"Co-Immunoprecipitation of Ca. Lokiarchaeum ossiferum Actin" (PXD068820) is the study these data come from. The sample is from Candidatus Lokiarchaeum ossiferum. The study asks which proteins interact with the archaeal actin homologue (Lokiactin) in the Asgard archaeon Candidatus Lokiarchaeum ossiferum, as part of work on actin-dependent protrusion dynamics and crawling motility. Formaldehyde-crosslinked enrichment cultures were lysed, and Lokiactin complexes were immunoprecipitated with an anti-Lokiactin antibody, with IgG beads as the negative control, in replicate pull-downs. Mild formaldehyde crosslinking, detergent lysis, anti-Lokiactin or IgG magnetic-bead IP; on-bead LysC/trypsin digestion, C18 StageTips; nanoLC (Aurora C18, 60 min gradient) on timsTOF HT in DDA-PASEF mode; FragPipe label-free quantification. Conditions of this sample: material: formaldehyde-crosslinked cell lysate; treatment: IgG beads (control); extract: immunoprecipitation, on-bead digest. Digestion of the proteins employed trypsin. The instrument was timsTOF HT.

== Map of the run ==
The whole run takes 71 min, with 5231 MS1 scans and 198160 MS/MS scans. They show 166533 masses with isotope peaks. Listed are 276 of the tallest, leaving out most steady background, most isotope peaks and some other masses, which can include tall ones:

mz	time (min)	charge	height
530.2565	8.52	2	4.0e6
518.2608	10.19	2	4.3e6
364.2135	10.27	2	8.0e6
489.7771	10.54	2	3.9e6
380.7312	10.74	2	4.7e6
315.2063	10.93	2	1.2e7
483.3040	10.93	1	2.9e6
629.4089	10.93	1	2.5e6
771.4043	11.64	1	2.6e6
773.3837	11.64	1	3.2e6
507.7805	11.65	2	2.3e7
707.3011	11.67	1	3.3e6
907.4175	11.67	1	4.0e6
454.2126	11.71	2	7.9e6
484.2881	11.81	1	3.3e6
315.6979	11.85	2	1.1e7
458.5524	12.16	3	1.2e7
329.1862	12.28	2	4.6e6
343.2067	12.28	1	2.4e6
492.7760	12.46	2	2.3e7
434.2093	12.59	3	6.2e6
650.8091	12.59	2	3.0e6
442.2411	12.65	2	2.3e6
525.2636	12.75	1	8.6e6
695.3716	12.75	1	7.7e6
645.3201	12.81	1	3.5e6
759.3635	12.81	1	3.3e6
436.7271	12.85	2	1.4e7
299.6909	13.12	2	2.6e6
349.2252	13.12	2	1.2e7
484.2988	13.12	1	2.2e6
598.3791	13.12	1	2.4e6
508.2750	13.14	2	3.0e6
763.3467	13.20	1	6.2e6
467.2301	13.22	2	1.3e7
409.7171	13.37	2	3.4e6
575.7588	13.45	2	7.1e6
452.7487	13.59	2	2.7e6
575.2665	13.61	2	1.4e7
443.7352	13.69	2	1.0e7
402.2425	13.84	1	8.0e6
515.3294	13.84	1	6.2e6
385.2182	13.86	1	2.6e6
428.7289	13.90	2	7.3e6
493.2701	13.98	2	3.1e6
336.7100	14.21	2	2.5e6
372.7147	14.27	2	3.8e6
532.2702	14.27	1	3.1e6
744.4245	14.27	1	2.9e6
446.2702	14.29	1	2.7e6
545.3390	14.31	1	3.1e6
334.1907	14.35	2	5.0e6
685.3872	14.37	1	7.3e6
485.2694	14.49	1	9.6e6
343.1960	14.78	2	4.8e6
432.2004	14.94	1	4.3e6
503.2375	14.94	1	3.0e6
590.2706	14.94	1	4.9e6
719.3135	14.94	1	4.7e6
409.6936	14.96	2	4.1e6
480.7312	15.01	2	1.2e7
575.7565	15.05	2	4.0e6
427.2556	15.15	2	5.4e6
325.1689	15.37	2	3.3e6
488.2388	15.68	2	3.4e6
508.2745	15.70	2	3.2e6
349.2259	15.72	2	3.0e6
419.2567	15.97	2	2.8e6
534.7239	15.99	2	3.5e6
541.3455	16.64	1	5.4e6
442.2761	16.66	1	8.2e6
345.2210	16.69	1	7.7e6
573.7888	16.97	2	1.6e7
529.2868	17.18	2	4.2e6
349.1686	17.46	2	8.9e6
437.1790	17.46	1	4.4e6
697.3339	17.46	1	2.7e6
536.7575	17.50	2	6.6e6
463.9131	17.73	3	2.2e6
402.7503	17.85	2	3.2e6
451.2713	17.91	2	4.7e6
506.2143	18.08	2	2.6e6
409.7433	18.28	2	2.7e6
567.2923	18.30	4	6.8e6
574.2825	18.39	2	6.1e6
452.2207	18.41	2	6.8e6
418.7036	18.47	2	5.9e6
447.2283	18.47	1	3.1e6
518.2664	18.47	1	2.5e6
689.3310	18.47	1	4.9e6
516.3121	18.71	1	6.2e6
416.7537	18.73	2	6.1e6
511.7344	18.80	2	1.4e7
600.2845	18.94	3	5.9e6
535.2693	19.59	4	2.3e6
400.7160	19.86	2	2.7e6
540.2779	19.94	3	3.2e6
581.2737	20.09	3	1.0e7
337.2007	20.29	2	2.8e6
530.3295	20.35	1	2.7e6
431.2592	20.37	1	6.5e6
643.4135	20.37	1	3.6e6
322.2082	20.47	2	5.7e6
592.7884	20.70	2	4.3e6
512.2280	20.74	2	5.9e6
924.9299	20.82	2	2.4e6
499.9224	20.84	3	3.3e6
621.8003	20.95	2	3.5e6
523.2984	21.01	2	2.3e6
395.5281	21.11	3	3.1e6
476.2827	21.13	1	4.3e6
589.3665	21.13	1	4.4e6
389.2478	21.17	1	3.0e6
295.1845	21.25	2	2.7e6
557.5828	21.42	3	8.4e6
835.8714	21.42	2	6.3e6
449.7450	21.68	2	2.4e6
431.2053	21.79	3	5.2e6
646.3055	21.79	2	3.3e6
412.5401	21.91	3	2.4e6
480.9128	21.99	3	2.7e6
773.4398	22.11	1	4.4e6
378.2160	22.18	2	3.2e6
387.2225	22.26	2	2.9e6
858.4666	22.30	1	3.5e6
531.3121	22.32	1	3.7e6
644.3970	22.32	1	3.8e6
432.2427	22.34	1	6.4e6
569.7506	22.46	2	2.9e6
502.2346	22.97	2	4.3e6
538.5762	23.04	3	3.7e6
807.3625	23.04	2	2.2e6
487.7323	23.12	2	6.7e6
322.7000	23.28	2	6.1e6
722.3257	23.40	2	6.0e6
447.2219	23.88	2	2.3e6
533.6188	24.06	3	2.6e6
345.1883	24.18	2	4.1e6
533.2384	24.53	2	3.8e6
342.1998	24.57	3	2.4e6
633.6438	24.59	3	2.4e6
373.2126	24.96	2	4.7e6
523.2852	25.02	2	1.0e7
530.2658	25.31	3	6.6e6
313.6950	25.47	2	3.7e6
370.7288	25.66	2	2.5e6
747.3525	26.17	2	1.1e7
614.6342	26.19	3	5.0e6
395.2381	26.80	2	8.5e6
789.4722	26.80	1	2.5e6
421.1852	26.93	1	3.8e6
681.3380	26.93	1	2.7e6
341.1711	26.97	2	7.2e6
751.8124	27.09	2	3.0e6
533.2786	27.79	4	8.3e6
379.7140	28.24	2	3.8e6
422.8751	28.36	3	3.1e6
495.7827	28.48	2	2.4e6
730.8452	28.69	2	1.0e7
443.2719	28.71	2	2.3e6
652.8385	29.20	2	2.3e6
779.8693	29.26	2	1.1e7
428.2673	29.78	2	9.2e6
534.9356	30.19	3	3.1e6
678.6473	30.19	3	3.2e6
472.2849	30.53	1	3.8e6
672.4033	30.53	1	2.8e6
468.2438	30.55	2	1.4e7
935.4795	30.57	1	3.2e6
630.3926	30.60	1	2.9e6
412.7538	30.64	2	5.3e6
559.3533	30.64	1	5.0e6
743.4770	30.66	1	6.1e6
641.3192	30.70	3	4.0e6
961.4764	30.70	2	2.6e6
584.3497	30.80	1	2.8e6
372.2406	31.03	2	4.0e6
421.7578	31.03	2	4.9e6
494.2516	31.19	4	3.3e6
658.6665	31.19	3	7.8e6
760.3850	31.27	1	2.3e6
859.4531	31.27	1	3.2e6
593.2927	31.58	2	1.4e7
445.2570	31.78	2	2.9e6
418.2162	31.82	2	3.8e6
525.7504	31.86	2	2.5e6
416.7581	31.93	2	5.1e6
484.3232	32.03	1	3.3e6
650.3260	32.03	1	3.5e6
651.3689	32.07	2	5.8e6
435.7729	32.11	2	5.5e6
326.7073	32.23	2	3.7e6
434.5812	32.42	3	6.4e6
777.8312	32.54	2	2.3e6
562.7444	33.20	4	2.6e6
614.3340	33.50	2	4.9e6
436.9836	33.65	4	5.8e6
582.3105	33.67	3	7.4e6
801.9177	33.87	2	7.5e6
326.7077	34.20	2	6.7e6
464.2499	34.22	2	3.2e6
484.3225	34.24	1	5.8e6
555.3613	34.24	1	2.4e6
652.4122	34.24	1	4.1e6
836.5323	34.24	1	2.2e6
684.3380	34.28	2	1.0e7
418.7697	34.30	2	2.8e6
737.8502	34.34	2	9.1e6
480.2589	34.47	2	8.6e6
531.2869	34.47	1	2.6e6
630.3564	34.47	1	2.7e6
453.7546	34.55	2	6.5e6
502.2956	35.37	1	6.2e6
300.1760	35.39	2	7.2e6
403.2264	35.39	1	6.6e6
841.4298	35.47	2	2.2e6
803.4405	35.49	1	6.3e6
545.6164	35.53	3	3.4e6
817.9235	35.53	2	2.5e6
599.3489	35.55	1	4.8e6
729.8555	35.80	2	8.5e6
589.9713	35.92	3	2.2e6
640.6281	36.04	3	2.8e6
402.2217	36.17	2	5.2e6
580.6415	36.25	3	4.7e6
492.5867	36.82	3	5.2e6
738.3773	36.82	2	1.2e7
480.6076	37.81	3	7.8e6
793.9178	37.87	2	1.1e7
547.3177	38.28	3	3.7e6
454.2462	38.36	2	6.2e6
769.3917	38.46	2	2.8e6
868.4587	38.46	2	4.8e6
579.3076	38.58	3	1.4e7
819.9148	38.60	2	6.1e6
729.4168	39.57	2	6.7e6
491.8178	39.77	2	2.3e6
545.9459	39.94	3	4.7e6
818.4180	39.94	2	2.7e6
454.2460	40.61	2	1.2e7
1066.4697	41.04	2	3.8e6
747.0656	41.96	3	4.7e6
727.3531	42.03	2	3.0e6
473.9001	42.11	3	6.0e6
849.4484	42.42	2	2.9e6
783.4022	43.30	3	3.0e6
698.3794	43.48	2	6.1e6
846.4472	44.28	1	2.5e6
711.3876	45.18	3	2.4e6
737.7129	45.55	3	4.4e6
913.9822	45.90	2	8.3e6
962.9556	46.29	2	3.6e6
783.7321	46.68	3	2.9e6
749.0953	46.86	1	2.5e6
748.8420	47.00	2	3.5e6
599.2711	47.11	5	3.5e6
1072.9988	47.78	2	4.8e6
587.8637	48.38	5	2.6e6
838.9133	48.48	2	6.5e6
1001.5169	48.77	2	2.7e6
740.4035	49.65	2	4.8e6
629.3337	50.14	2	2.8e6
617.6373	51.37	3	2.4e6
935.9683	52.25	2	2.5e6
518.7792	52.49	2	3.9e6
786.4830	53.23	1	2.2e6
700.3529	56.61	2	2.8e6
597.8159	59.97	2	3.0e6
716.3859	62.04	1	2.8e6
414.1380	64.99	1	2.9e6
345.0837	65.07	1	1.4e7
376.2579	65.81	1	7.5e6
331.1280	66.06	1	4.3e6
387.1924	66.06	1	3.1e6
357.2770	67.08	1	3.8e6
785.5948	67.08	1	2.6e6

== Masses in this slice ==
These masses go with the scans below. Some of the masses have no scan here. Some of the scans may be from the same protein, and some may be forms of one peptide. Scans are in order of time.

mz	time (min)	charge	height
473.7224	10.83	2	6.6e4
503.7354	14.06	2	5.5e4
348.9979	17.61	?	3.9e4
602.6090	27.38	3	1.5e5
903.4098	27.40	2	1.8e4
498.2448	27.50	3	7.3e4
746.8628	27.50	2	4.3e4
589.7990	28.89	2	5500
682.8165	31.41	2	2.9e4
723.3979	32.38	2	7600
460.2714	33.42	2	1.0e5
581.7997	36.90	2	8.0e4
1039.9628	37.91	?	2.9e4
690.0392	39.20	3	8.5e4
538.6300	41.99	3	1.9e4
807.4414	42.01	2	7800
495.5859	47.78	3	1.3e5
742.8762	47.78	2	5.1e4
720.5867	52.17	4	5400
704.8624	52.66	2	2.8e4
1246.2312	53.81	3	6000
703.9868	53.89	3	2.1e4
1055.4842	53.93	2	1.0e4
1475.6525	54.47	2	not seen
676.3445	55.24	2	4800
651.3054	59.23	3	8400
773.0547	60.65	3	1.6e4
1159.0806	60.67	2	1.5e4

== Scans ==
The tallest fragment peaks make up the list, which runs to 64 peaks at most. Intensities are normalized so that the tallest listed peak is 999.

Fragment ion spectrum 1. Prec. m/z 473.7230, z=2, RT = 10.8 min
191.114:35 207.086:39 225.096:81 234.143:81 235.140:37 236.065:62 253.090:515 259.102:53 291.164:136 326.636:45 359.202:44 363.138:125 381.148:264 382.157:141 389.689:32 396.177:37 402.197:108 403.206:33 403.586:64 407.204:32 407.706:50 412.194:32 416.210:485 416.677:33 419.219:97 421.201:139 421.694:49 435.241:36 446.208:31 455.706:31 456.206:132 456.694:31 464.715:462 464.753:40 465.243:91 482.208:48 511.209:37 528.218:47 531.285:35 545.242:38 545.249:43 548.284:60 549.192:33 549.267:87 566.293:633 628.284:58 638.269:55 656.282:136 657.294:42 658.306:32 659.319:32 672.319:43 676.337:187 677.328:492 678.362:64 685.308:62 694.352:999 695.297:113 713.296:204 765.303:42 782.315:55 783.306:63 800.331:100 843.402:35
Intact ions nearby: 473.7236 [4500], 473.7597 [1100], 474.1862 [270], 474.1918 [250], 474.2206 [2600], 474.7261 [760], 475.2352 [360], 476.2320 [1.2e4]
Ion assignments:
| m/z | ion |
|---|---|
| 225.096 | a2 |
| 234.143 | y2 |
| 253.090 | b2 |
| 291.164 | y3 |
| 363.138 | b3-H2O |
| 381.148 | b3 |
| 402.197 | y4-NH3 |
| 407.204 | y7-H2O++ |
| 416.210 | y7++ |
| 419.219 | y4 |
| 464.715 | prec-H2O++ |
| 528.218 | b4 |
| 548.284 | y5-H2O |
| 549.267 | y5-NH3 |
| 566.293 | y5 |
| 628.284 | a5 |
| 638.269 | b5-H2O |
| 656.282 | b5 |
| 676.337 | y6-H2O |
| 677.328 | y6-NH3 |
| 694.352 | y6 |
| 695.297 | b6-H2O |
| 713.296 | b6 |
| 782.315 | b7-H2O |
| 783.306 | b7-NH3 |
| 800.331 | b7 |
Peptide call: DHQFQGSK
How sure: confident
Could also be: none in contention
Protein: NAD(P)H-quinone oxidoreductase subunit I, chloroplastic (NEF87_001209, A0ABY6HR14)

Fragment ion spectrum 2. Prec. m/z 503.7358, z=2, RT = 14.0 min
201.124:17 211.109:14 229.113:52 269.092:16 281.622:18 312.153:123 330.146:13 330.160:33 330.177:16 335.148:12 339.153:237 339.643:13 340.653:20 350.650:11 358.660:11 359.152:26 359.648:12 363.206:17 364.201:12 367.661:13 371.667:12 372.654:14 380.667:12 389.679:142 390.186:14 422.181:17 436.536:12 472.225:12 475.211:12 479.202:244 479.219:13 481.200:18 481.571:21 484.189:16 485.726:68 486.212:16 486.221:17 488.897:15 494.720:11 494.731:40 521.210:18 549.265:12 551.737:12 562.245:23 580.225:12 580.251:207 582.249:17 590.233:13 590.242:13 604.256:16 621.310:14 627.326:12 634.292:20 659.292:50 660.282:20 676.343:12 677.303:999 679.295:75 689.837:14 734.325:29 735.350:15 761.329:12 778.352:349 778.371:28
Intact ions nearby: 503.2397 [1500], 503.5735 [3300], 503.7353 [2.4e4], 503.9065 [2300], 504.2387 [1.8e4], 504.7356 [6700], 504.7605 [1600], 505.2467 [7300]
Ion assignments:
| m/z | ion |
|---|---|
| 201.124 | a2 |
| 211.109 | b2-H2O |
| 281.622 | y5-H2O++ |
| 312.153 | b3-H2O |
| 330.146 | y6-H2O++ |
| 335.148 | y2 |
| 339.153 | y6++ |
| 389.679 | y7++ |
| 422.181 | y3 |
| 479.202 | y4 |
| 494.731 | prec-H2O++ |
| 562.245 | y5-H2O |
| 580.251 | y5 |
| 659.292 | y6-H2O |
| 660.282 | y6-NH3 |
| 677.303 | y6 |
| 761.329 | y7-NH3 |
| 778.352 | y7 |
Peptide call: EVTPTGSC[+57.0215]R
How sure: confident
Could also be: none in contention
Protein: NAD(P)H-quinone oxidoreductase subunit I, chloroplastic (NEF87_001209, A0ABY6HR14)

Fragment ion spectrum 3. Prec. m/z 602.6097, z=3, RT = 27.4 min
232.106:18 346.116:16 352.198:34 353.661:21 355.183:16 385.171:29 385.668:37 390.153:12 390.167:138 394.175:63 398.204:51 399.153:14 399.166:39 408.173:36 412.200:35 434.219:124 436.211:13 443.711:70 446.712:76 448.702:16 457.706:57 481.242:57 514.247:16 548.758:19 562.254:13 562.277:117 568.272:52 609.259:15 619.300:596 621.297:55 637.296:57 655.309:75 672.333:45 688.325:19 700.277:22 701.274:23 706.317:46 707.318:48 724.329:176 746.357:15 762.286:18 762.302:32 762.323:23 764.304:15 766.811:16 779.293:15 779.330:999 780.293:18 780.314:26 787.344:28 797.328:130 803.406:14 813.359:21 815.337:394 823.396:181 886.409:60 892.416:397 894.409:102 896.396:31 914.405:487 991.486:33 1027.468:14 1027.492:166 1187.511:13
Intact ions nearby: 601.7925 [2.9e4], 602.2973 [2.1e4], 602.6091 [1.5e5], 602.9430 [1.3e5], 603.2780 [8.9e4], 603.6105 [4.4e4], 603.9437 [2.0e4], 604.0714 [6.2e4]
Ion assignments:
| m/z | ion |
|---|---|
| 346.116 | int(C[+57.0215]GQ) |
| 352.198 | b3 |
| 390.167 | y6++ |
| 399.166 | b7-H2O++ |
| 408.173 | b7++ |
| 434.219 | y3 |
| 446.712 | y7++ |
| 448.702 | b8-H2O++ |
| 457.706 | b8++ |
| 481.242 | b4 |
| 514.247 | b9++ |
| 562.277 | y4 |
| 568.272 | b5 |
| 619.300 | y5 |
| 637.296 | b6-H2O |
| 655.309 | b6 |
| 762.302 | y6-NH3 |
| 766.811 | b13++ |
| 779.330 | y6 |
| 787.344 | y13-H2O++ |
| 797.328 | b7-H2O |
| 815.337 | b7 |
| 886.409 | a8 |
| 892.416 | y7 |
| 896.396 | b8-H2O |
| 914.405 | b8 |
| 991.486 | y8 |
| 1027.492 | b9 |
| 1187.511 | b10 |
Peptide call: TIHESSC[+57.0215]VLC[+57.0215]GQC[+57.0215]VR
How sure: confident
Could also be: none in contention
Protein: NAD(P)H-quinone oxidoreductase subunit I, chloroplastic (NEF87_001209, A0ABY6HR14)

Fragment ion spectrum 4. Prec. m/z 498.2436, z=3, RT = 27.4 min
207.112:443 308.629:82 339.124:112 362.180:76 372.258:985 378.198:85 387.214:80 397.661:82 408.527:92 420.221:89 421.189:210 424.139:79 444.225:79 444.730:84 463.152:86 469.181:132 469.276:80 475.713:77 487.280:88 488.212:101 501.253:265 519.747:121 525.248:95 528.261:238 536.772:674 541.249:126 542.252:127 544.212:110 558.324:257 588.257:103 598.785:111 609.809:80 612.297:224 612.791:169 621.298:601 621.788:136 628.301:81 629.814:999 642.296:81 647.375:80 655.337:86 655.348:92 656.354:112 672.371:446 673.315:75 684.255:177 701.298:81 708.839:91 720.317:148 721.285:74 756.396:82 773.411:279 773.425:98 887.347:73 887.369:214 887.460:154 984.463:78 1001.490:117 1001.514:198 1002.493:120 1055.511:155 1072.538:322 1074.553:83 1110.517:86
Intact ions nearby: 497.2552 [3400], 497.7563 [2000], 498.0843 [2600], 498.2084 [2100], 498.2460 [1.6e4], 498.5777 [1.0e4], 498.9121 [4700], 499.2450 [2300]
Ion assignments:
| m/z | ion |
|---|---|
| 207.112 | a2 |
| 372.258 | y3 |
| 387.214 | y7++ |
| 421.189 | b3 |
| 444.225 | y8++ |
| 444.730 | y8++ isotope |
| 469.276 | y4-H2O |
| 487.280 | y4 |
| 501.253 | y9++ |
| 528.261 | y10-NH3++ |
| 536.772 | y10++ |
| 558.324 | y5 |
| 588.257 | b5-H2O |
| 621.298 | y11-NH3++ |
| 629.814 | y11++ |
| 655.337 | y6-NH3 |
| 672.371 | y6 |
| 720.317 | b6 |
| 756.396 | y7-NH3 |
| 773.411 | y7 |
| 887.460 | y8 |
| 984.463 | y9-NH3 |
| 1001.490 | y9 |
| 1002.493 | y9 isotope |
| 1055.511 | y10-NH3 |
| 1072.538 | y10 |
Peptide call: SFWANNTNADPKK
How sure: confident
Could also be: none in contention
Protein: NAD(P)H-quinone oxidoreductase subunit I, chloroplastic (NEF87_001209, A0ABY6HR14)

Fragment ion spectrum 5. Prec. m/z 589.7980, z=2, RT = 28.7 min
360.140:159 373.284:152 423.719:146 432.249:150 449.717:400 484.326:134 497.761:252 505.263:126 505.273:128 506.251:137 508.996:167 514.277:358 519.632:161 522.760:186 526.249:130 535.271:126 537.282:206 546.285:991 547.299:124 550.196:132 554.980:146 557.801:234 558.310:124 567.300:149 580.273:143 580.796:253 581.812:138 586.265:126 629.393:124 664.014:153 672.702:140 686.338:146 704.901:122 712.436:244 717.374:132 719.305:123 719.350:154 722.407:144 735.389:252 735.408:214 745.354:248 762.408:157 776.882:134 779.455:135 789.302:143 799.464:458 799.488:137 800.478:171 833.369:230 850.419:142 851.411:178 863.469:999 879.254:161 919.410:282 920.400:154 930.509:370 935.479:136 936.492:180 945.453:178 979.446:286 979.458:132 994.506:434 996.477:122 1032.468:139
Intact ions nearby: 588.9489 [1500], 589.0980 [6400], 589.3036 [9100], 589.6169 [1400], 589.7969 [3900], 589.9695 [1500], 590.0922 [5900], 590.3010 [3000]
Ion assignments:
| m/z | ion |
|---|---|
| 373.284 | y3 |
| 423.719 | y8-NH3++ |
| 497.761 | y9++ |
| 537.282 | y10-H2O++ |
| 546.285 | y10++ |
| 550.196 | b5 |
| 557.801 | prec-CH4SO++ |
| 580.796 | prec-H2O++ |
| 629.393 | y6 |
| 712.436 | y7-CH4SO |
| 789.302 | b8-NH3 |
| 863.469 | y8 |
| 919.410 | b9 |
| 930.509 | y9-CH4SO |
| 994.506 | y9 |
| 1032.468 | b10 |
Peptide call: SPMSM[+15.9949]QGAIIK
How sure: probable
Could also be: none in contention
Protein: NAD(P)H-quinone oxidoreductase subunit I, chloroplastic (NEF87_001209, A0ABY6HR14)

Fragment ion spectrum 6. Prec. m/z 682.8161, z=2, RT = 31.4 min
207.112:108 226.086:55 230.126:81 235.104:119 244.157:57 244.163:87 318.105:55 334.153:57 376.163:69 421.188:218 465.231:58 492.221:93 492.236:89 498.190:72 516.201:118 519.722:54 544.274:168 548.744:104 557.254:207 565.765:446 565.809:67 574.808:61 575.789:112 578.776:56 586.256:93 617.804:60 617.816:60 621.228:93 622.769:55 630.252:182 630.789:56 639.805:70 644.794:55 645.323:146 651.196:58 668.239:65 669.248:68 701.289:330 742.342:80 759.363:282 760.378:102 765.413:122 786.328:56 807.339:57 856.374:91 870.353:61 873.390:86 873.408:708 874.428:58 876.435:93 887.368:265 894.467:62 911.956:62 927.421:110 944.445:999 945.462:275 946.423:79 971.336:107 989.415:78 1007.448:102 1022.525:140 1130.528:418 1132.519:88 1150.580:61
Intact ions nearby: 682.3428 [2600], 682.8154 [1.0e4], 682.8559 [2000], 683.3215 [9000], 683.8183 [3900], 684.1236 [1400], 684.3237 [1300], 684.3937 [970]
Compared with scan 4, the neutral mass is about 128.09 Da lighter. The peaks in common include that scan's b3. Moved by the same mass: that scan's y3 to 244.163 (y2 here), y6 to 544.274 (y5 here), y7 to 645.323 (y6 here), y8 to 759.363 (y7 here), y9 to 873.408 (y8 here).
Ion assignments:
| m/z | ion |
|---|---|
| 207.112 | a2 |
| 244.163 | y2 |
| 334.153 | int(FW) |
| 421.188 | b3 |
| 492.221 | b4 |
| 544.274 | y5 |
| 557.254 | y10-NH3++ |
| 565.765 | y10++ |
| 630.789 | y11-NH3++ |
| 645.323 | y6 |
| 742.342 | y7-NH3 |
| 759.363 | y7 |
| 856.374 | y8-NH3 |
| 873.408 | y8 |
| 927.421 | y9-NH3 |
| 944.445 | y9 |
| 989.415 | b9-NH3 |
| 1130.528 | y10 |
Peptide call: SFWANNTNADPK
How sure: confident
Could also be: none in contention
Protein: NAD(P)H-quinone oxidoreductase subunit I, chloroplastic (NEF87_001209, A0ABY6HR14)

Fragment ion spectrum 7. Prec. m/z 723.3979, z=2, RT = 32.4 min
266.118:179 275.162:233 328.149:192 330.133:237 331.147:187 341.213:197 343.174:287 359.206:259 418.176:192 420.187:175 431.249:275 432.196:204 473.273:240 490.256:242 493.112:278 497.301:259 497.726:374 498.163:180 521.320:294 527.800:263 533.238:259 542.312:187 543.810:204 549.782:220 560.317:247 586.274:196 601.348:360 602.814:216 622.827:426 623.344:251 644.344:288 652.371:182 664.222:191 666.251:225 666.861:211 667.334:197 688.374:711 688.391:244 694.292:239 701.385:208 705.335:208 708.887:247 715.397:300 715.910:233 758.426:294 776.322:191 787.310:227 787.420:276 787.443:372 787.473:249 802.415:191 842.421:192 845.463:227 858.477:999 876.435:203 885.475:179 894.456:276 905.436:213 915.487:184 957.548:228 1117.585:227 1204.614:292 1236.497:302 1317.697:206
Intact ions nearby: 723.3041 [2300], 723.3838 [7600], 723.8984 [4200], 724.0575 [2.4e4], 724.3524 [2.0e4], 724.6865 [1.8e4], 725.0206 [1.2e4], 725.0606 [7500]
Ion assignments:
| m/z | ion |
|---|---|
| 331.147 | int(C[+57.0215]VA) |
| 343.174 | y3-NH3 |
| 418.176 | int(SC[+57.0215]VA) |
| 543.810 | b11++ |
| 601.348 | y6 |
| 602.814 | y12++ |
| 688.374 | y7 |
| 758.426 | b7 |
| 787.443 | y8 |
| 845.463 | b8 |
| 858.477 | y9 |
| 957.548 | y10 |
| 1117.585 | y11 |
| 1204.614 | y12 |
| 1317.697 | y13 |
Peptide call: KLSC[+57.0215]VAVSGLANAR
How sure: confident
Could also be: none in contention
Protein: NAD(P)H-quinone oxidoreductase subunit I, chloroplastic (NEF87_001209, A0ABY6HR14)

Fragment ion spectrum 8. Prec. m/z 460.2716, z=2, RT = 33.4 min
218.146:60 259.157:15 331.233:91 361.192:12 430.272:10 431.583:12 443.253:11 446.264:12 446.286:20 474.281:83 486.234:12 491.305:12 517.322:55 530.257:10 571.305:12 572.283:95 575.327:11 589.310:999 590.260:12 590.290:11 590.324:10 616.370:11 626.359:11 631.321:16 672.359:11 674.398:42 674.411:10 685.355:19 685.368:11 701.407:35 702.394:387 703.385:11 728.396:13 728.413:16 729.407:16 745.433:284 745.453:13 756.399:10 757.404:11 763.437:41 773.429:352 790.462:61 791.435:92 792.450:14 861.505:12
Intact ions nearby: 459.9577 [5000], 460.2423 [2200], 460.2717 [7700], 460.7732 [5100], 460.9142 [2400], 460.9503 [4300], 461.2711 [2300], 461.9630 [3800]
Ion assignments:
| m/z | ion |
|---|---|
| 218.146 | y2 |
| 331.233 | y3 |
| 361.192 | b3 |
| 446.264 | y4 |
| 446.286 | a4 |
| 474.281 | b4 |
| 571.305 | b5-H2O |
| 572.283 | b5-NH3 |
| 589.310 | b5 |
| 616.370 | y6 |
| 674.398 | a6 |
| 685.368 | b6-NH3 |
| 702.394 | b6 |
| 745.433 | y7-H2O |
| 756.399 | b7-NH3 |
| 763.437 | y7 |
| 773.429 | b7 |
Peptide call: RFGIDLAK
How sure: confident
Could also be: none in contention
Protein: NAD(P)H-quinone oxidoreductase subunit I, chloroplastic (NEF87_001209, A0ABY6HR14)

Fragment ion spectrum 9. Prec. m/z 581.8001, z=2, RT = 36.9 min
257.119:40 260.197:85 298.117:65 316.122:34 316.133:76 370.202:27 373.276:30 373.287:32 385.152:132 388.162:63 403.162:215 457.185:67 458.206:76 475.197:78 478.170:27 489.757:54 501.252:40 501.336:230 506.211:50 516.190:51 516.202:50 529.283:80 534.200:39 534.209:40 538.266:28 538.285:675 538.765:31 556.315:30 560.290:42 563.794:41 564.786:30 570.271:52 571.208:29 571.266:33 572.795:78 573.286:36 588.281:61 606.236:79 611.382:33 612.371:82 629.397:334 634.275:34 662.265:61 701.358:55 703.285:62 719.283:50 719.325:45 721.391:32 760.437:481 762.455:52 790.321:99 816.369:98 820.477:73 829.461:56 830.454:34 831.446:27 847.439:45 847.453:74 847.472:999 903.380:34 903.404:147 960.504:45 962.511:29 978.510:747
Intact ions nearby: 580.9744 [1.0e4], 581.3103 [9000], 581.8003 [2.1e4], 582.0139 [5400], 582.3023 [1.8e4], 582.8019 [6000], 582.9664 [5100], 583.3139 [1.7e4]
Compared with scan 5, the neutral mass is about 16.00 Da lighter. Shared peaks include scan 5's y3 and y6. Moved by the same mass, divided by the ion's charge: scan 5's b5 to 534.209, b9 to 903.404, y8 to 847.472, y9 to 978.510, y9++ to 489.757.
Ion assignments:
| m/z | ion |
|---|---|
| 260.197 | y2 |
| 298.117 | b3-H2O |
| 316.133 | b3 |
| 373.276 | y3 |
| 385.152 | b4-H2O |
| 388.162 | int(MQGA) |
| 403.162 | b4 |
| 489.757 | y9++ |
| 501.336 | y5 |
| 506.211 | a5 |
| 516.190 | b5-H2O |
| 529.283 | y10-H2O++ |
| 534.209 | b5 |
| 538.285 | y10++ |
| 572.795 | prec-H2O++ |
| 573.286 | prec-NH3++ |
| 612.371 | y6-NH3 |
| 629.397 | y6 |
| 662.265 | b6 |
| 719.283 | b7 |
| 760.437 | y7 |
| 790.321 | b8 |
| 829.461 | y8-H2O |
| 830.454 | y8-NH3 |
| 847.472 | y8 |
| 903.404 | b9 |
| 960.504 | y9-H2O |
| 978.510 | y9 |
Peptide call: SPMSMQGAIIK
How sure: confident
Could also be: none in contention
Protein: NAD(P)H-quinone oxidoreductase subunit I, chloroplastic (NEF87_001209, A0ABY6HR14)

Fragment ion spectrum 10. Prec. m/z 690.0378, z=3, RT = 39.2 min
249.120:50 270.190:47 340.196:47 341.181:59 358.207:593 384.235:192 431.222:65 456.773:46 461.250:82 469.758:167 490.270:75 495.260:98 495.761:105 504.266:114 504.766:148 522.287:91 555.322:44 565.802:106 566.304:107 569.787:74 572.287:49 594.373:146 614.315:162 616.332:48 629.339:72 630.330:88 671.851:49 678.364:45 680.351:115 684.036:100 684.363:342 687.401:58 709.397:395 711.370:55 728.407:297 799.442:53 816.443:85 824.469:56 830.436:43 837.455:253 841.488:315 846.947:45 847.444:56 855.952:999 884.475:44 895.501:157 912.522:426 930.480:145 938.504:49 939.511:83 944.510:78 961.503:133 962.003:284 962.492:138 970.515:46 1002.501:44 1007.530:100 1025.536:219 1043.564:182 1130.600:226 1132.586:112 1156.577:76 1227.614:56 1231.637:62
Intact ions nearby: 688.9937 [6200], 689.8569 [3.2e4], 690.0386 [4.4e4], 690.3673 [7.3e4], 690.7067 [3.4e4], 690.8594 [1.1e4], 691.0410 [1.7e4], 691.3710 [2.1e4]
Ion assignments:
| m/z | ion |
|---|---|
| 270.190 | b2 |
| 340.196 | y3-H2O |
| 341.181 | y3-NH3 |
| 358.207 | y3 |
| 384.235 | b3 |
| 456.773 | y8++ |
| 461.250 | b8-NH3++ |
| 469.758 | b8++ |
| 504.266 | b9-H2O++ |
| 504.766 | b9-NH3++ |
| 522.287 | y9++ |
| 565.802 | y10++ |
| 566.304 | y10++ isotope |
| 569.787 | b10-H2O++ |
| 594.373 | b5 |
| 614.315 | b11++ |
| 616.332 | y11++ |
| 629.339 | y5 |
| 671.851 | y12-NH3++ |
| 680.351 | y12++ |
| 684.036 | prec-H2O+++ |
| 684.363 | prec-NH3+++ |
| 709.397 | b6 |
| 711.370 | y6-NH3 |
| 728.407 | y6 |
| 824.469 | y7-NH3 |
| 837.455 | b7 |
| 841.488 | y7 |
| 846.947 | b15-H2O++ |
| 847.444 | b15-NH3++ |
| 855.952 | b15++ |
| 895.501 | y8-NH3 |
| 912.522 | y8 |
| 938.504 | b8 |
| 961.503 | b17++ |
| 962.003 | b17++ isotope |
| 1007.530 | b9-H2O |
| 1025.536 | b9 |
| 1043.564 | y9 |
| 1130.600 | y10 |
| 1156.577 | b10 |
| 1227.614 | b11 |
| 1231.637 | y11 |
Peptide call: RINPLDQTSMALVRDPNK
How sure: confident
Could also be: none in contention
Protein: NAD(P)H-quinone oxidoreductase subunit I, chloroplastic (NEF87_001209, A0ABY6HR14)

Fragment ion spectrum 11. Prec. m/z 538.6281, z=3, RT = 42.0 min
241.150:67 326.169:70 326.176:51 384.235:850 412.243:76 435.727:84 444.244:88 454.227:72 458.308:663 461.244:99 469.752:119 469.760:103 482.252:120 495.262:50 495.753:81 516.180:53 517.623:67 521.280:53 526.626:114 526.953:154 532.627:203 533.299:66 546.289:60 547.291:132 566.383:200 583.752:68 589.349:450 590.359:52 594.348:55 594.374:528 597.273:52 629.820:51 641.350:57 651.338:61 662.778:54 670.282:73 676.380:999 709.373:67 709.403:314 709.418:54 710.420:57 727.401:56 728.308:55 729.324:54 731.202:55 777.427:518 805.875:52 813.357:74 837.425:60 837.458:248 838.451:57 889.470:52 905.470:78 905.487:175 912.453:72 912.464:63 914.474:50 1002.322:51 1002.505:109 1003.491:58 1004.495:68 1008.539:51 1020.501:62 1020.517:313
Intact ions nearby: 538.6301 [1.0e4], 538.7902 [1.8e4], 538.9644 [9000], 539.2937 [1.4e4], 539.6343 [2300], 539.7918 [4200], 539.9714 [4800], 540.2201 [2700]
Compared with scan 10, the neutral mass is about 454.23 Da lighter. Shared peaks include that scan's b3, b5, b6, b7 and b8++. Shifted by that mass: scan 10's y9 to 589.349 (y5 here), y10 to 676.380 (y6 here), y11 to 777.427 (y7 here).
Ion assignments:
| m/z | ion |
|---|---|
| 241.150 | b4++ |
| 326.169 | int(PLD) |
| 384.235 | b3 |
| 444.244 | y8-H2O++ |
| 454.227 | int(PLDQ) |
| 458.308 | y4 |
| 461.244 | b8-NH3++ |
| 469.760 | b8++ |
| 532.627 | prec-H2O+++ |
| 589.349 | y5 |
| 594.374 | b5 |
| 676.380 | y6 |
| 709.403 | b6 |
| 777.427 | y7 |
| 837.458 | b7 |
| 905.487 | y8 |
| 1002.505 | y9-H2O |
| 1003.491 | y9-NH3 |
| 1004.495 | y9-NH3 isotope |
| 1020.517 | y9 |
Peptide call: RINPLDQTSMALVR
How sure: confident
Could also be: none in contention
Protein: NAD(P)H-quinone oxidoreductase subunit I, chloroplastic (NEF87_001209, A0ABY6HR14)

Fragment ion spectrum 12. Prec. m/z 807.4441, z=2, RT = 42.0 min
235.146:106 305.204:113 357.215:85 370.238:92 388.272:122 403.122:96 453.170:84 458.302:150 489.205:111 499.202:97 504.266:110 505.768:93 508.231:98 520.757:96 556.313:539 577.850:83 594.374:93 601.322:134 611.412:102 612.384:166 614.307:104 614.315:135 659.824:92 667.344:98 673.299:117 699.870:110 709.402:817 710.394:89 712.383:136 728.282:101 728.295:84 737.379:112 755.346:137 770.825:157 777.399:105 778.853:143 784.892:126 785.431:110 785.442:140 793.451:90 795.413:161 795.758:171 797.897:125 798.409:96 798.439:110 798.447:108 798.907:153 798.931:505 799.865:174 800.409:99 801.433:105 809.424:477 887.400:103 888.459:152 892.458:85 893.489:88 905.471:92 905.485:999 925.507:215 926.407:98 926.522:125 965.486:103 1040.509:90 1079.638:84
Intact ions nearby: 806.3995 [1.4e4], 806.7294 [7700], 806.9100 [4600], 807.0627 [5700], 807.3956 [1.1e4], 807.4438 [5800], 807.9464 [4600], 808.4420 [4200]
Same neutral mass as scan 11, in a different charge state and at about the same time. Recurring here: that scan's b5, b6, y4 and y8.
Ion assignments:
| m/z | ion |
|---|---|
| 370.238 | y3-NH3 |
| 458.302 | y4 |
| 504.266 | b9-H2O++ |
| 594.374 | b5 |
| 614.315 | b11++ |
| 709.402 | b6 |
| 798.439 | prec-H2O++ |
| 798.931 | prec-NH3++ |
| 888.459 | y8-NH3 |
| 905.485 | y8 |
Peptide call: RINPLDQTSMALVR
How sure: probable
Could also be: none in contention
Protein: NAD(P)H-quinone oxidoreductase subunit I, chloroplastic (NEF87_001209, A0ABY6HR14)

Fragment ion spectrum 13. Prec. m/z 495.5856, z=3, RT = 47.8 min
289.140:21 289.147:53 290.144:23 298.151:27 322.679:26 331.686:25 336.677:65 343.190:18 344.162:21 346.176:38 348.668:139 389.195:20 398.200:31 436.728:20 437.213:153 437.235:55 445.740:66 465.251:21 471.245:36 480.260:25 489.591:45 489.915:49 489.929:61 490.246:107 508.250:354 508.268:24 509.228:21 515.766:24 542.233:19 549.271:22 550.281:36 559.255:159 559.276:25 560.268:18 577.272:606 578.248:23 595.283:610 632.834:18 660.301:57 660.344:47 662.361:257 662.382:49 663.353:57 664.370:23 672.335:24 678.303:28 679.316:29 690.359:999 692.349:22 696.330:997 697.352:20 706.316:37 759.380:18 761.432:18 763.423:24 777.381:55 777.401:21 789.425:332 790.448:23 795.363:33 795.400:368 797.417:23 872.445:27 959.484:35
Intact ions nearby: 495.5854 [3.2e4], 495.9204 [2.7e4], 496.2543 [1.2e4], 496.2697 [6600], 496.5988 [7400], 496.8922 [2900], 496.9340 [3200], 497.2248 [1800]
Ion assignments:
| m/z | ion |
|---|---|
| 289.140 | b5++ |
| 290.144 | y2 |
| 336.677 | b6-H2O++ |
| 343.190 | b3-H2O |
| 348.668 | y6++ |
| 389.195 | y7-H2O++ |
| 398.200 | y7++ |
| 437.213 | y3 |
| 445.740 | b8++ |
| 489.915 | prec-NH3+++ |
| 490.246 | b4 |
| 508.250 | y4 |
| 515.766 | b10-H2O++ |
| 577.272 | b5 |
| 595.283 | y5 |
| 662.361 | a6 |
| 690.359 | b6 |
| 696.330 | y6 |
| 761.432 | a7 |
| 777.381 | y7-H2O |
| 789.425 | b7 |
| 795.400 | y7 |
| 959.484 | b9-H2O |
Peptide call: RGFESIVTSAFDR
How sure: confident
Could also be: none in contention
Protein: NAD(P)H-quinone oxidoreductase subunit I, chloroplastic (NEF87_001209, A0ABY6HR14)

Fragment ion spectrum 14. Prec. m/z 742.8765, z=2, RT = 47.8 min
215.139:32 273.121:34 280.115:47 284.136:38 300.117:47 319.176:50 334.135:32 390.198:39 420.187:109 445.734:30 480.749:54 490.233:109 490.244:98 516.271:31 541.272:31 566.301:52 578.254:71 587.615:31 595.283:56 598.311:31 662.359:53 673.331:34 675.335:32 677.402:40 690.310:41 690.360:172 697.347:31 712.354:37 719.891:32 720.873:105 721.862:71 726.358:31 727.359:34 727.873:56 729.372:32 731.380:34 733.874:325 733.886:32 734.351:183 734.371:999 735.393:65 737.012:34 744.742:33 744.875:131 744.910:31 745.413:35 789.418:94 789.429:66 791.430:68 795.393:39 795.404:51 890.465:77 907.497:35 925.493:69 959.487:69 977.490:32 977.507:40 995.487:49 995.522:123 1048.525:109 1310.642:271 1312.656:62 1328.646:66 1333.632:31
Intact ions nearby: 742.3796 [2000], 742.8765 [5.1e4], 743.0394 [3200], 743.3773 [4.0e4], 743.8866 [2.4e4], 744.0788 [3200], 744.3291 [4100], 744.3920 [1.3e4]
Same neutral mass as scan 13, in a different charge state and at about the same time. Recurring here: that scan's b4, b6, b7, b8++, y5 and y7.
Ion assignments:
| m/z | ion |
|---|---|
| 273.121 | y2-NH3 |
| 420.187 | y3-NH3 |
| 445.734 | b8++ |
| 480.749 | b9-NH3++ |
| 490.244 | b4 |
| 516.271 | b10-NH3++ |
| 578.254 | y5-NH3 |
| 595.283 | y5 |
| 598.311 | b11++ |
| 662.359 | a6 |
| 673.331 | b6-NH3 |
| 690.360 | b6 |
| 733.874 | prec-H2O++ |
| 734.371 | prec-NH3++ |
| 789.429 | b7 |
| 795.404 | y7 |
| 890.465 | b8 |
| 959.487 | b9-H2O |
| 977.507 | b9 |
| 995.522 | y9 |
| 1310.642 | b12 |
| 1328.646 | y12 |
Peptide call: RGFESIVTSAFDR
How sure: confident
Could also be: none in contention
Protein: NAD(P)H-quinone oxidoreductase subunit I, chloroplastic (NEF87_001209, A0ABY6HR14)

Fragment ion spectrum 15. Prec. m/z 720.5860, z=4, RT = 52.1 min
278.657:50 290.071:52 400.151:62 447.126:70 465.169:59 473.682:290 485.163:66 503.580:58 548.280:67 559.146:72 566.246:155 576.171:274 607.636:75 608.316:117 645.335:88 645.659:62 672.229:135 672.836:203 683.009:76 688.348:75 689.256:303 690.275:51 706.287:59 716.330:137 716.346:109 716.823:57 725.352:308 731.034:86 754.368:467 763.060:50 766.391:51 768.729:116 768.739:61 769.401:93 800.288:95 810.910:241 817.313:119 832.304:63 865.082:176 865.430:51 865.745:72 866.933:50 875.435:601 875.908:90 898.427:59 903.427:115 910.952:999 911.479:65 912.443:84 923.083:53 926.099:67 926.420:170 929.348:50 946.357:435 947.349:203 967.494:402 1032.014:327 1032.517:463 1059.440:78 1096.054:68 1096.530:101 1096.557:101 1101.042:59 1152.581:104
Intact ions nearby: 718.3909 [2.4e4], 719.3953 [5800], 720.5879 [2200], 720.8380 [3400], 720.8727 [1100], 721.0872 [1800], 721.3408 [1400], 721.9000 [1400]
Ion assignments:
| m/z | ion |
|---|---|
| 447.126 | b4 |
| 548.280 | y5-H2O |
| 559.146 | b5-NH3 |
| 576.171 | b5 |
| 607.636 | y15+++ |
| 608.316 | y10++ |
| 645.335 | y16+++ |
| 672.229 | b6-NH3 |
| 672.836 | y11++ |
| 688.348 | y17+++ |
| 689.256 | b6 |
| 716.330 | prec-NH3++++ |
| 731.034 | y18+++ |
| 754.368 | y12++ |
| 768.729 | y19+++ |
| 800.288 | b7-NH3 |
| 810.910 | y13++ |
| 817.313 | b7 |
| 865.082 | y21+++ |
| 875.435 | y14++ |
| 903.427 | y22+++ |
| 910.952 | y15++ |
| 946.357 | b8 |
| 967.494 | y16++ |
| 1032.014 | y17++ |
| 1032.517 | y17++ isotope |
| 1059.440 | b9 |
| 1096.054 | y18++ |
| 1096.557 | y18++ isotope |
| 1152.581 | y19++ |
Peptide call: NGDC[+57.0215]ELQELAEIYEIRDHQFQGSK
How sure: confident
Could also be: none in contention
Protein: NAD(P)H-quinone oxidoreductase subunit I, chloroplastic (NEF87_001209, A0ABY6HR14)

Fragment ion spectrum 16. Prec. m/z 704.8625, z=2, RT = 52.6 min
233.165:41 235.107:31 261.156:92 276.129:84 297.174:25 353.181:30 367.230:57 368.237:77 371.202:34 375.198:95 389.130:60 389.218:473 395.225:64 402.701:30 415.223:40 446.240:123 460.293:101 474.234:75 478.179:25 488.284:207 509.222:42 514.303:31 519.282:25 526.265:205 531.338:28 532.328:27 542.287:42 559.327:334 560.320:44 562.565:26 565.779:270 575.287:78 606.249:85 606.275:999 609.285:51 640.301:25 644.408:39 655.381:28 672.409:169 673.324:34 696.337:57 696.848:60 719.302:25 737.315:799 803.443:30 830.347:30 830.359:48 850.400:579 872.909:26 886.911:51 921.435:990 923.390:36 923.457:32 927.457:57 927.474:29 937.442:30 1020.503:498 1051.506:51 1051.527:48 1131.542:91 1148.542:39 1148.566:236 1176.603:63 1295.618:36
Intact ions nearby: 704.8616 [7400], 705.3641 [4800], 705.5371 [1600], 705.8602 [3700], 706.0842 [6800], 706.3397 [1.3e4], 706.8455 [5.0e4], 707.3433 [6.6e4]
Ion assignments:
| m/z | ion |
|---|---|
| 233.165 | a2 |
| 261.156 | b2 |
| 371.202 | b3-H2O |
| 389.130 | int(MPC[+57.0215]) |
| 389.218 | b3 |
| 446.240 | int(FQVA) |
| 460.293 | a4 |
| 488.284 | b4 |
| 509.222 | y4 |
| 559.327 | b5 |
| 606.275 | y5 |
| 655.381 | b6-NH3 |
| 672.409 | b6 |
| 737.315 | y6 |
| 803.443 | b7 |
| 850.400 | y7 |
| 921.435 | y8 |
| 1020.503 | y9 |
| 1131.542 | y10-NH3 |
| 1148.566 | y10 |
| 1295.618 | y11 |
Peptide call: IFQVAIMPC[+57.0215]MAK
How sure: confident
Could also be: none in contention
Protein: NAD(P)H-quinone oxidoreductase subunit I, chloroplastic (NEF87_001209, A0ABY6HR14)

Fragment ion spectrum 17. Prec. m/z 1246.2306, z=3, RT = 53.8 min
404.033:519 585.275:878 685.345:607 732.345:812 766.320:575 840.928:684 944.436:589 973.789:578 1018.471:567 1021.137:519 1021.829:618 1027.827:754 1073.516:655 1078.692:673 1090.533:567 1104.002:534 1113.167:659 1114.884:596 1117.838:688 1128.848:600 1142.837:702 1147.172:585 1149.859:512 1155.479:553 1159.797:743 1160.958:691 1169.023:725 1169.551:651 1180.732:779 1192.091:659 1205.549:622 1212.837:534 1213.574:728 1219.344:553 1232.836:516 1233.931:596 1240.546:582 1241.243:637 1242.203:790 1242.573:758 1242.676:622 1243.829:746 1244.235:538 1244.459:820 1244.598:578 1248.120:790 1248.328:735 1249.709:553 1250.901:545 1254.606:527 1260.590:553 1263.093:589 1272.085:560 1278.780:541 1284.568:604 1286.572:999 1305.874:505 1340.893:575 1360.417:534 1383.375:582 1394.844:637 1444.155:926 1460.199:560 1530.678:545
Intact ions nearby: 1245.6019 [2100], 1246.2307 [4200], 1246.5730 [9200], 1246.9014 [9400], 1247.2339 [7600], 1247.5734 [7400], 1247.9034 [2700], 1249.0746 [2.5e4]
Ion assignments:
| m/z | ion |
|---|---|
| 585.275 | y12++ |
| 685.345 | y7 |
| 766.320 | y15++ |
| 1169.023 | b19++ |
| 1169.551 | y12 |
| 1240.546 | prec-NH3+++ |
| 1284.568 | b21++ |
Peptide call: IC[+57.0215]DELREGNPNNYQFIEIMAC[+57.0215]PGGC[+57.0215]INGGGQPR
How sure: possible
Could also be: none in contention
Protein: NAD(P)H-quinone oxidoreductase subunit I, chloroplastic (NEF87_001209, A0ABY6HR14), if the peptide is right

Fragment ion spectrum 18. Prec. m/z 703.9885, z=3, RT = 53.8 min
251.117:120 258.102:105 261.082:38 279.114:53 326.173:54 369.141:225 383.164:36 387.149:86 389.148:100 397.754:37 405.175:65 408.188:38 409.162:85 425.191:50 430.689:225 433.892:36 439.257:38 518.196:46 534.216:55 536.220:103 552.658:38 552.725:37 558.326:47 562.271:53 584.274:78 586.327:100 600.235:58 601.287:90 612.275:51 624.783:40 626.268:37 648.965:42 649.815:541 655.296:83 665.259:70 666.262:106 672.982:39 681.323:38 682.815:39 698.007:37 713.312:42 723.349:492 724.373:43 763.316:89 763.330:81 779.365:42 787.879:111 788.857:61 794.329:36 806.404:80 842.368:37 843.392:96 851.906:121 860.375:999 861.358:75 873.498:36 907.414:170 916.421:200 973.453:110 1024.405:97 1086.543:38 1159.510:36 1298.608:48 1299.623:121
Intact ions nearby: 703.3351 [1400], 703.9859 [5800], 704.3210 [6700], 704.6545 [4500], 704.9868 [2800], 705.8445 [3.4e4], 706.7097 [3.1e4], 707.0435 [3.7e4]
Ion assignments:
| m/z | ion |
|---|---|
| 251.117 | a2 |
| 279.114 | b2 |
| 326.173 | int(PDL) |
| 369.141 | int(EQE-H2O) |
| 387.149 | int(EQE) |
| 389.148 | int(MEQ) |
| 405.175 | int(QEF) |
| 408.188 | y3 |
| 430.689 | y7++ |
| 439.257 | int(PDLI) |
| 534.216 | int(EQEF) |
| 536.220 | b4 |
| 601.287 | y10++ |
| 626.268 | y5 |
| 649.815 | y11++ |
| 665.259 | b5 |
| 723.349 | y12++ |
| 763.316 | y6 |
| 779.365 | y13-NH3++ |
| 787.879 | y13++ |
| 794.329 | b6-H2O |
| 842.368 | y7-H2O |
| 843.392 | y14-NH3++ |
| 851.906 | y14++ |
| 860.375 | y7 |
| 907.414 | y15-H2O++ |
| 916.421 | y15++ |
| 973.453 | y8 |
| 1024.405 | b8 |
| 1086.543 | y9 |
| 1298.608 | y11 |
Peptide call: FMEQEFPDLIPHMSTC[+57.0215]K
How sure: confident
Could also be: none in contention
Protein: NAD(P)H-quinone oxidoreductase subunit I, chloroplastic (NEF87_001209, A0ABY6HR14)

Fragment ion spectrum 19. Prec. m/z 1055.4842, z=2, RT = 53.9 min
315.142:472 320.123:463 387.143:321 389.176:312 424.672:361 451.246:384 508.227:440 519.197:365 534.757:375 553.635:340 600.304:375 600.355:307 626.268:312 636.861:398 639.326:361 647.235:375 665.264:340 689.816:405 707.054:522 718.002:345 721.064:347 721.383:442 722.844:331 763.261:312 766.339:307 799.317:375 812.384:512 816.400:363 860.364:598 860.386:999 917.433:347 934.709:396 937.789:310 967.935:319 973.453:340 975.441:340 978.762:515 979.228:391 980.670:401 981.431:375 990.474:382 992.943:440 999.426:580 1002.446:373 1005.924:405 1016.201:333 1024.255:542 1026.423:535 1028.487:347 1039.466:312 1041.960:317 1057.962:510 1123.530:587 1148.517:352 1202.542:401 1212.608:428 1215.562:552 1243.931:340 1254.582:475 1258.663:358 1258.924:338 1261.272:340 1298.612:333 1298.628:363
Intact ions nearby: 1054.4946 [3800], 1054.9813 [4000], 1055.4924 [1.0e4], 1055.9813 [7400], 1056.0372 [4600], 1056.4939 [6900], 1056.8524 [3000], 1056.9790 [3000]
The same neutral mass as scan 18, in a different charge state and at about the same time. Shared peaks include that scan's b5, y5, y7, y8 and y11.
Ion assignments:
| m/z | ion |
|---|---|
| 519.197 | b4-NH3 |
| 626.268 | y5 |
| 665.264 | b5 |
| 860.386 | y7 |
| 973.453 | y8 |
| 1298.628 | y11 |
Peptide call: FMEQEFPDLIPHMSTC[+57.0215]K
How sure: probable
Could also be: none in contention
Protein: NAD(P)H-quinone oxidoreductase subunit I, chloroplastic (NEF87_001209, A0ABY6HR14)

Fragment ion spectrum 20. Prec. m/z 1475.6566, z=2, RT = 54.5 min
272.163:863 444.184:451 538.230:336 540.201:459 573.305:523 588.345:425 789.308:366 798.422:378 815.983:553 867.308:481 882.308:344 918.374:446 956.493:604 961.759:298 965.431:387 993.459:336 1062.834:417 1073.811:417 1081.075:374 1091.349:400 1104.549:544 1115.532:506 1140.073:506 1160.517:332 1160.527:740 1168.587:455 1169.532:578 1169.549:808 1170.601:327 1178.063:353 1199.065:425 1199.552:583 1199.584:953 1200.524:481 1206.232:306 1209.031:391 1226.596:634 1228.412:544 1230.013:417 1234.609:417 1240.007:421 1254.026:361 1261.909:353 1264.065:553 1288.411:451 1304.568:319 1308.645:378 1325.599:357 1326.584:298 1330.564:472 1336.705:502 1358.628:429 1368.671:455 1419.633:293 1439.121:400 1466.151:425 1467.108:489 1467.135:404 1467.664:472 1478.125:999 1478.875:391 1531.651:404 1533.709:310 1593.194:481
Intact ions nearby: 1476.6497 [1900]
Ion assignments:
| m/z | ion |
|---|---|
| 789.308 | b7 |
| 798.422 | y8 |
| 1160.517 | b10-NH3 |
| 1169.549 | y12 |
| 1325.599 | y24++ |
| 1419.633 | b12 |
| 1467.135 | prec-NH3++ |
| 1531.651 | y15 |
Peptide call: EGNPNNYQFIEIMAC[+57.0215]PGGC[+57.0215]INGGGQPR
How sure: possible
Could also be: none in contention
Protein: NAD(P)H-quinone oxidoreductase subunit I, chloroplastic (NEF87_001209, A0ABY6HR14), if the peptide is right

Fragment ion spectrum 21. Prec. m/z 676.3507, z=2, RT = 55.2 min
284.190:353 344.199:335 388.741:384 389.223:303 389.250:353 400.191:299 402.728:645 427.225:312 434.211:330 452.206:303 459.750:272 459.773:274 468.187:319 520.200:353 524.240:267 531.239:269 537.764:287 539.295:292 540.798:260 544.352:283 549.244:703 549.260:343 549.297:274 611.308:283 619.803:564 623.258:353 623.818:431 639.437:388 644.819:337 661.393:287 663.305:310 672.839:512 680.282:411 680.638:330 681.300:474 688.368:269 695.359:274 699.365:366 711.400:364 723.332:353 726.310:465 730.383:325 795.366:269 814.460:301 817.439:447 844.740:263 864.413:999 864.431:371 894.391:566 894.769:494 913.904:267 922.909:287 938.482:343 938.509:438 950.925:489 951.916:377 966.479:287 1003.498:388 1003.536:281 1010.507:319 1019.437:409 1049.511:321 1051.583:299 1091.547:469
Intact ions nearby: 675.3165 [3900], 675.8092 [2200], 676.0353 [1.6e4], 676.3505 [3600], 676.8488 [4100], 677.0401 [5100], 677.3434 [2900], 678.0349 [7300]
Relative to scan 16, this peptide measures about 57.02 Da lighter. Recurring here: scan 16's b3. Shifted by that mass: scan 16's y4 to 452.206, y5 to 549.260, y6 to 680.282, y8 to 864.413, y10 to 1091.547.
Ion assignments:
| m/z | ion |
|---|---|
| 389.223 | b3 |
| 452.206 | y4 |
| 537.764 | y10-NH3++ |
| 549.260 | y5 |
| 619.803 | y11++ |
| 680.282 | y6 |
| 864.413 | y8 |
| 1003.498 | b9 |
| 1091.547 | y10 |
Peptide call: IFQVAIMPCMAK
How sure: confident
Could also be: none in contention
Protein: NAD(P)H-quinone oxidoreductase subunit I, chloroplastic (NEF87_001209, A0ABY6HR14)

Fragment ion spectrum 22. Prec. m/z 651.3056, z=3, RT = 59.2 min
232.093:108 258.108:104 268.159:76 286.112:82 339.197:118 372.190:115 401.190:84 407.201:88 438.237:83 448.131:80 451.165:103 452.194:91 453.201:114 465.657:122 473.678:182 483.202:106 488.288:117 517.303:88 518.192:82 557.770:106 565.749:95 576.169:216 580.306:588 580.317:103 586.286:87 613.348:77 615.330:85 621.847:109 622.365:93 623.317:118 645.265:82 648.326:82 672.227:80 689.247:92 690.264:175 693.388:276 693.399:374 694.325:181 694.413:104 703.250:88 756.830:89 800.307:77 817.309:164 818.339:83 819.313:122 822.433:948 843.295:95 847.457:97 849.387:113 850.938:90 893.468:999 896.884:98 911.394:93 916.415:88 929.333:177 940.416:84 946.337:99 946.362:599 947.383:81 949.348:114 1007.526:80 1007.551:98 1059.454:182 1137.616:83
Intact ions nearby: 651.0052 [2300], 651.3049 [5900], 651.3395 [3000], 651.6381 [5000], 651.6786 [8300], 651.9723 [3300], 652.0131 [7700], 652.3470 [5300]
Relative to scan 15, the neutral mass is about 927.42 Da lighter. The peaks in common include scan 15's b5, b6, b7 and b8.
Ion assignments:
| m/z | ion |
|---|---|
| 258.108 | int(QE) |
| 438.237 | y7-H2O++ |
| 518.192 | int(DC[+57.0215]EL) |
| 576.169 | b5 |
| 580.306 | y4 |
| 623.317 | y10-H2O++ |
| 672.227 | b6-NH3 |
| 689.247 | b6 |
| 693.388 | y5 |
| 817.309 | b7 |
| 822.433 | y6 |
| 893.468 | y7 |
| 929.333 | b8-NH3 |
| 946.362 | b8 |
Peptide call: NGDC[+57.0215]ELQELAEIYEIR
How sure: confident
Could also be: none in contention
Protein: NAD(P)H-quinone oxidoreductase subunit I, chloroplastic (NEF87_001209, A0ABY6HR14)

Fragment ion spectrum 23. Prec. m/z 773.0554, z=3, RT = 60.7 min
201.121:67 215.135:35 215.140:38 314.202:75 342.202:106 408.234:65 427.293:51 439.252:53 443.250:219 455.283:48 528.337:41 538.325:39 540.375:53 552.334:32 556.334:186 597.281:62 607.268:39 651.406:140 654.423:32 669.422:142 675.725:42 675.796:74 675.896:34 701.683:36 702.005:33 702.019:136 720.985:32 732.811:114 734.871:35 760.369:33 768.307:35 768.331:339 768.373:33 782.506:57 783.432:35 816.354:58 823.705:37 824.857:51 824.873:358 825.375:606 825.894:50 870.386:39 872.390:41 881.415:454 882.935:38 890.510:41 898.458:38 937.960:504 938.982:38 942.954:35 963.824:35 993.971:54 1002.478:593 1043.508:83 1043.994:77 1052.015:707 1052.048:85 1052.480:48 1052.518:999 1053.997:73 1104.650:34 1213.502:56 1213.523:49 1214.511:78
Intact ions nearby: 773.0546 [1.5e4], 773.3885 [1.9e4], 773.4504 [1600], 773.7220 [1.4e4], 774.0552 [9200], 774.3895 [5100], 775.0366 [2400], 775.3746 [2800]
Ion assignments:
| m/z | ion |
|---|---|
| 215.140 | b2 |
| 314.202 | b3 |
| 342.202 | int(IVE) |
| 443.250 | b4 |
| 455.283 | int(IVEL) |
| 528.337 | a5 |
| 538.325 | b5-H2O |
| 556.334 | b5 |
| 597.281 | y4 |
| 607.268 | y9++ |
| 651.406 | b6-H2O |
| 669.422 | b6 |
| 675.796 | y10++ |
| 701.683 | y17+++ |
| 732.811 | y11++ |
| 768.331 | y12++ |
| 782.506 | b7 |
| 816.354 | y13-NH3++ |
| 824.873 | y13++ |
| 825.375 | y13++ isotope |
| 870.386 | y6 |
| 881.415 | y14++ |
| 937.960 | y15++ |
| 993.971 | y16-NH3++ |
| 1002.478 | y16++ |
| 1043.508 | y17-NH3++ |
| 1052.015 | y17++ |
| 1052.518 | y17++ isotope |
| 1104.650 | b10 |
| 1213.523 | y9 |
Peptide call: TIVELLIANHPMDC[+57.0215]LYC[+57.0215]VR
How sure: confident
Could also be: none in contention
Protein: NAD(P)H-quinone oxidoreductase subunit I, chloroplastic (NEF87_001209, A0ABY6HR14)

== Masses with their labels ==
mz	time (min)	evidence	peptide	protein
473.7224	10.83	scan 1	DHQFQGSK	NAD(P)H-quinone oxidoreductase subunit I, chloroplastic (A0ABY6HR14)
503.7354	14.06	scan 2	EVTPTGSC[+57.0215]R	NAD(P)H-quinone oxidoreductase subunit I, chloroplastic (A0ABY6HR14)
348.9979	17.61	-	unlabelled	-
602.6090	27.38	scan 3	TIHESSC[+57.0215]VLC[+57.0215]GQC[+57.0215]VR	NAD(P)H-quinone oxidoreductase subunit I, chloroplastic (A0ABY6HR14)
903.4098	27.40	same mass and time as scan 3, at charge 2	TIHESSC[+57.0215]VLC[+57.0215]GQC[+57.0215]VR	NAD(P)H-quinone oxidoreductase subunit I, chloroplastic (A0ABY6HR14)
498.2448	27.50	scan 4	SFWANNTNADPKK	NAD(P)H-quinone oxidoreductase subunit I, chloroplastic (A0ABY6HR14)
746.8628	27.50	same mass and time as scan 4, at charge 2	SFWANNTNADPKK	NAD(P)H-quinone oxidoreductase subunit I, chloroplastic (A0ABY6HR14)
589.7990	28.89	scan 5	SPMSM[+15.9949]QGAIIK	NAD(P)H-quinone oxidoreductase subunit I, chloroplastic (A0ABY6HR14)
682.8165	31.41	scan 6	SFWANNTNADPK	NAD(P)H-quinone oxidoreductase subunit I, chloroplastic (A0ABY6HR14)
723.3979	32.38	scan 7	KLSC[+57.0215]VAVSGLANAR	NAD(P)H-quinone oxidoreductase subunit I, chloroplastic (A0ABY6HR14)
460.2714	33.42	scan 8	RFGIDLAK	NAD(P)H-quinone oxidoreductase subunit I, chloroplastic (A0ABY6HR14)
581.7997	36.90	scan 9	SPMSMQGAIIK	NAD(P)H-quinone oxidoreductase subunit I, chloroplastic (A0ABY6HR14)
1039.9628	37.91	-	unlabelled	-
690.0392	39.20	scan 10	RINPLDQTSMALVRDPNK	NAD(P)H-quinone oxidoreductase subunit I, chloroplastic (A0ABY6HR14)
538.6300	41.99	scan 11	RINPLDQTSMALVR	NAD(P)H-quinone oxidoreductase subunit I, chloroplastic (A0ABY6HR14)
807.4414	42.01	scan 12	RINPLDQTSMALVR	NAD(P)H-quinone oxidoreductase subunit I, chloroplastic (A0ABY6HR14)
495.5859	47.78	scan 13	RGFESIVTSAFDR	NAD(P)H-quinone oxidoreductase subunit I, chloroplastic (A0ABY6HR14)
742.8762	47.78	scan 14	RGFESIVTSAFDR	NAD(P)H-quinone oxidoreductase subunit I, chloroplastic (A0ABY6HR14)
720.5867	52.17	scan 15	NGDC[+57.0215]ELQELAEIYEIRDHQFQGSK	NAD(P)H-quinone oxidoreductase subunit I, chloroplastic (A0ABY6HR14)
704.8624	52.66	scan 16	IFQVAIMPC[+57.0215]MAK	NAD(P)H-quinone oxidoreductase subunit I, chloroplastic (A0ABY6HR14)
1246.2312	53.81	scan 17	IC[+57.0215]DELREGNPNNYQFIEIMAC[+57.0215]PGGC[+57.0215]INGGGQPR (uncertain)	NAD(P)H-quinone oxidoreductase subunit I, chloroplastic (A0ABY6HR14), if the peptide is right
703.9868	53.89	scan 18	FMEQEFPDLIPHMSTC[+57.0215]K	NAD(P)H-quinone oxidoreductase subunit I, chloroplastic (A0ABY6HR14)
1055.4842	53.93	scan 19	FMEQEFPDLIPHMSTC[+57.0215]K	NAD(P)H-quinone oxidoreductase subunit I, chloroplastic (A0ABY6HR14)
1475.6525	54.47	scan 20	EGNPNNYQFIEIMAC[+57.0215]PGGC[+57.0215]INGGGQPR (uncertain)	NAD(P)H-quinone oxidoreductase subunit I, chloroplastic (A0ABY6HR14), if the peptide is right
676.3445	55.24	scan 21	IFQVAIMPCMAK	NAD(P)H-quinone oxidoreductase subunit I, chloroplastic (A0ABY6HR14)
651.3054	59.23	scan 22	NGDC[+57.0215]ELQELAEIYEIR	NAD(P)H-quinone oxidoreductase subunit I, chloroplastic (A0ABY6HR14)
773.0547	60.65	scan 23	TIVELLIANHPMDC[+57.0215]LYC[+57.0215]VR	NAD(P)H-quinone oxidoreductase subunit I, chloroplastic (A0ABY6HR14)
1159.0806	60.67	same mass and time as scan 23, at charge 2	TIVELLIANHPMDC[+57.0215]LYC[+57.0215]VR	NAD(P)H-quinone oxidoreductase subunit I, chloroplastic (A0ABY6HR14)

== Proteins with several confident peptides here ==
- Scans 1, 2, 3, 4, 5, 6, 7, 8, 9, 10, 11, 12, 13, 14, 15, 16, 18, 19, 21, 22 and 23: 16 peptides of NAD(P)H-quinone oxidoreductase subunit I, chloroplastic (NEF87_001209, A0ABY6HR14). These scans cover residues 40-48, 87-147, 172-199, 307-359, 391-398 and 467-480 of its 579 residues. Scans 17 and 20 may belong here too.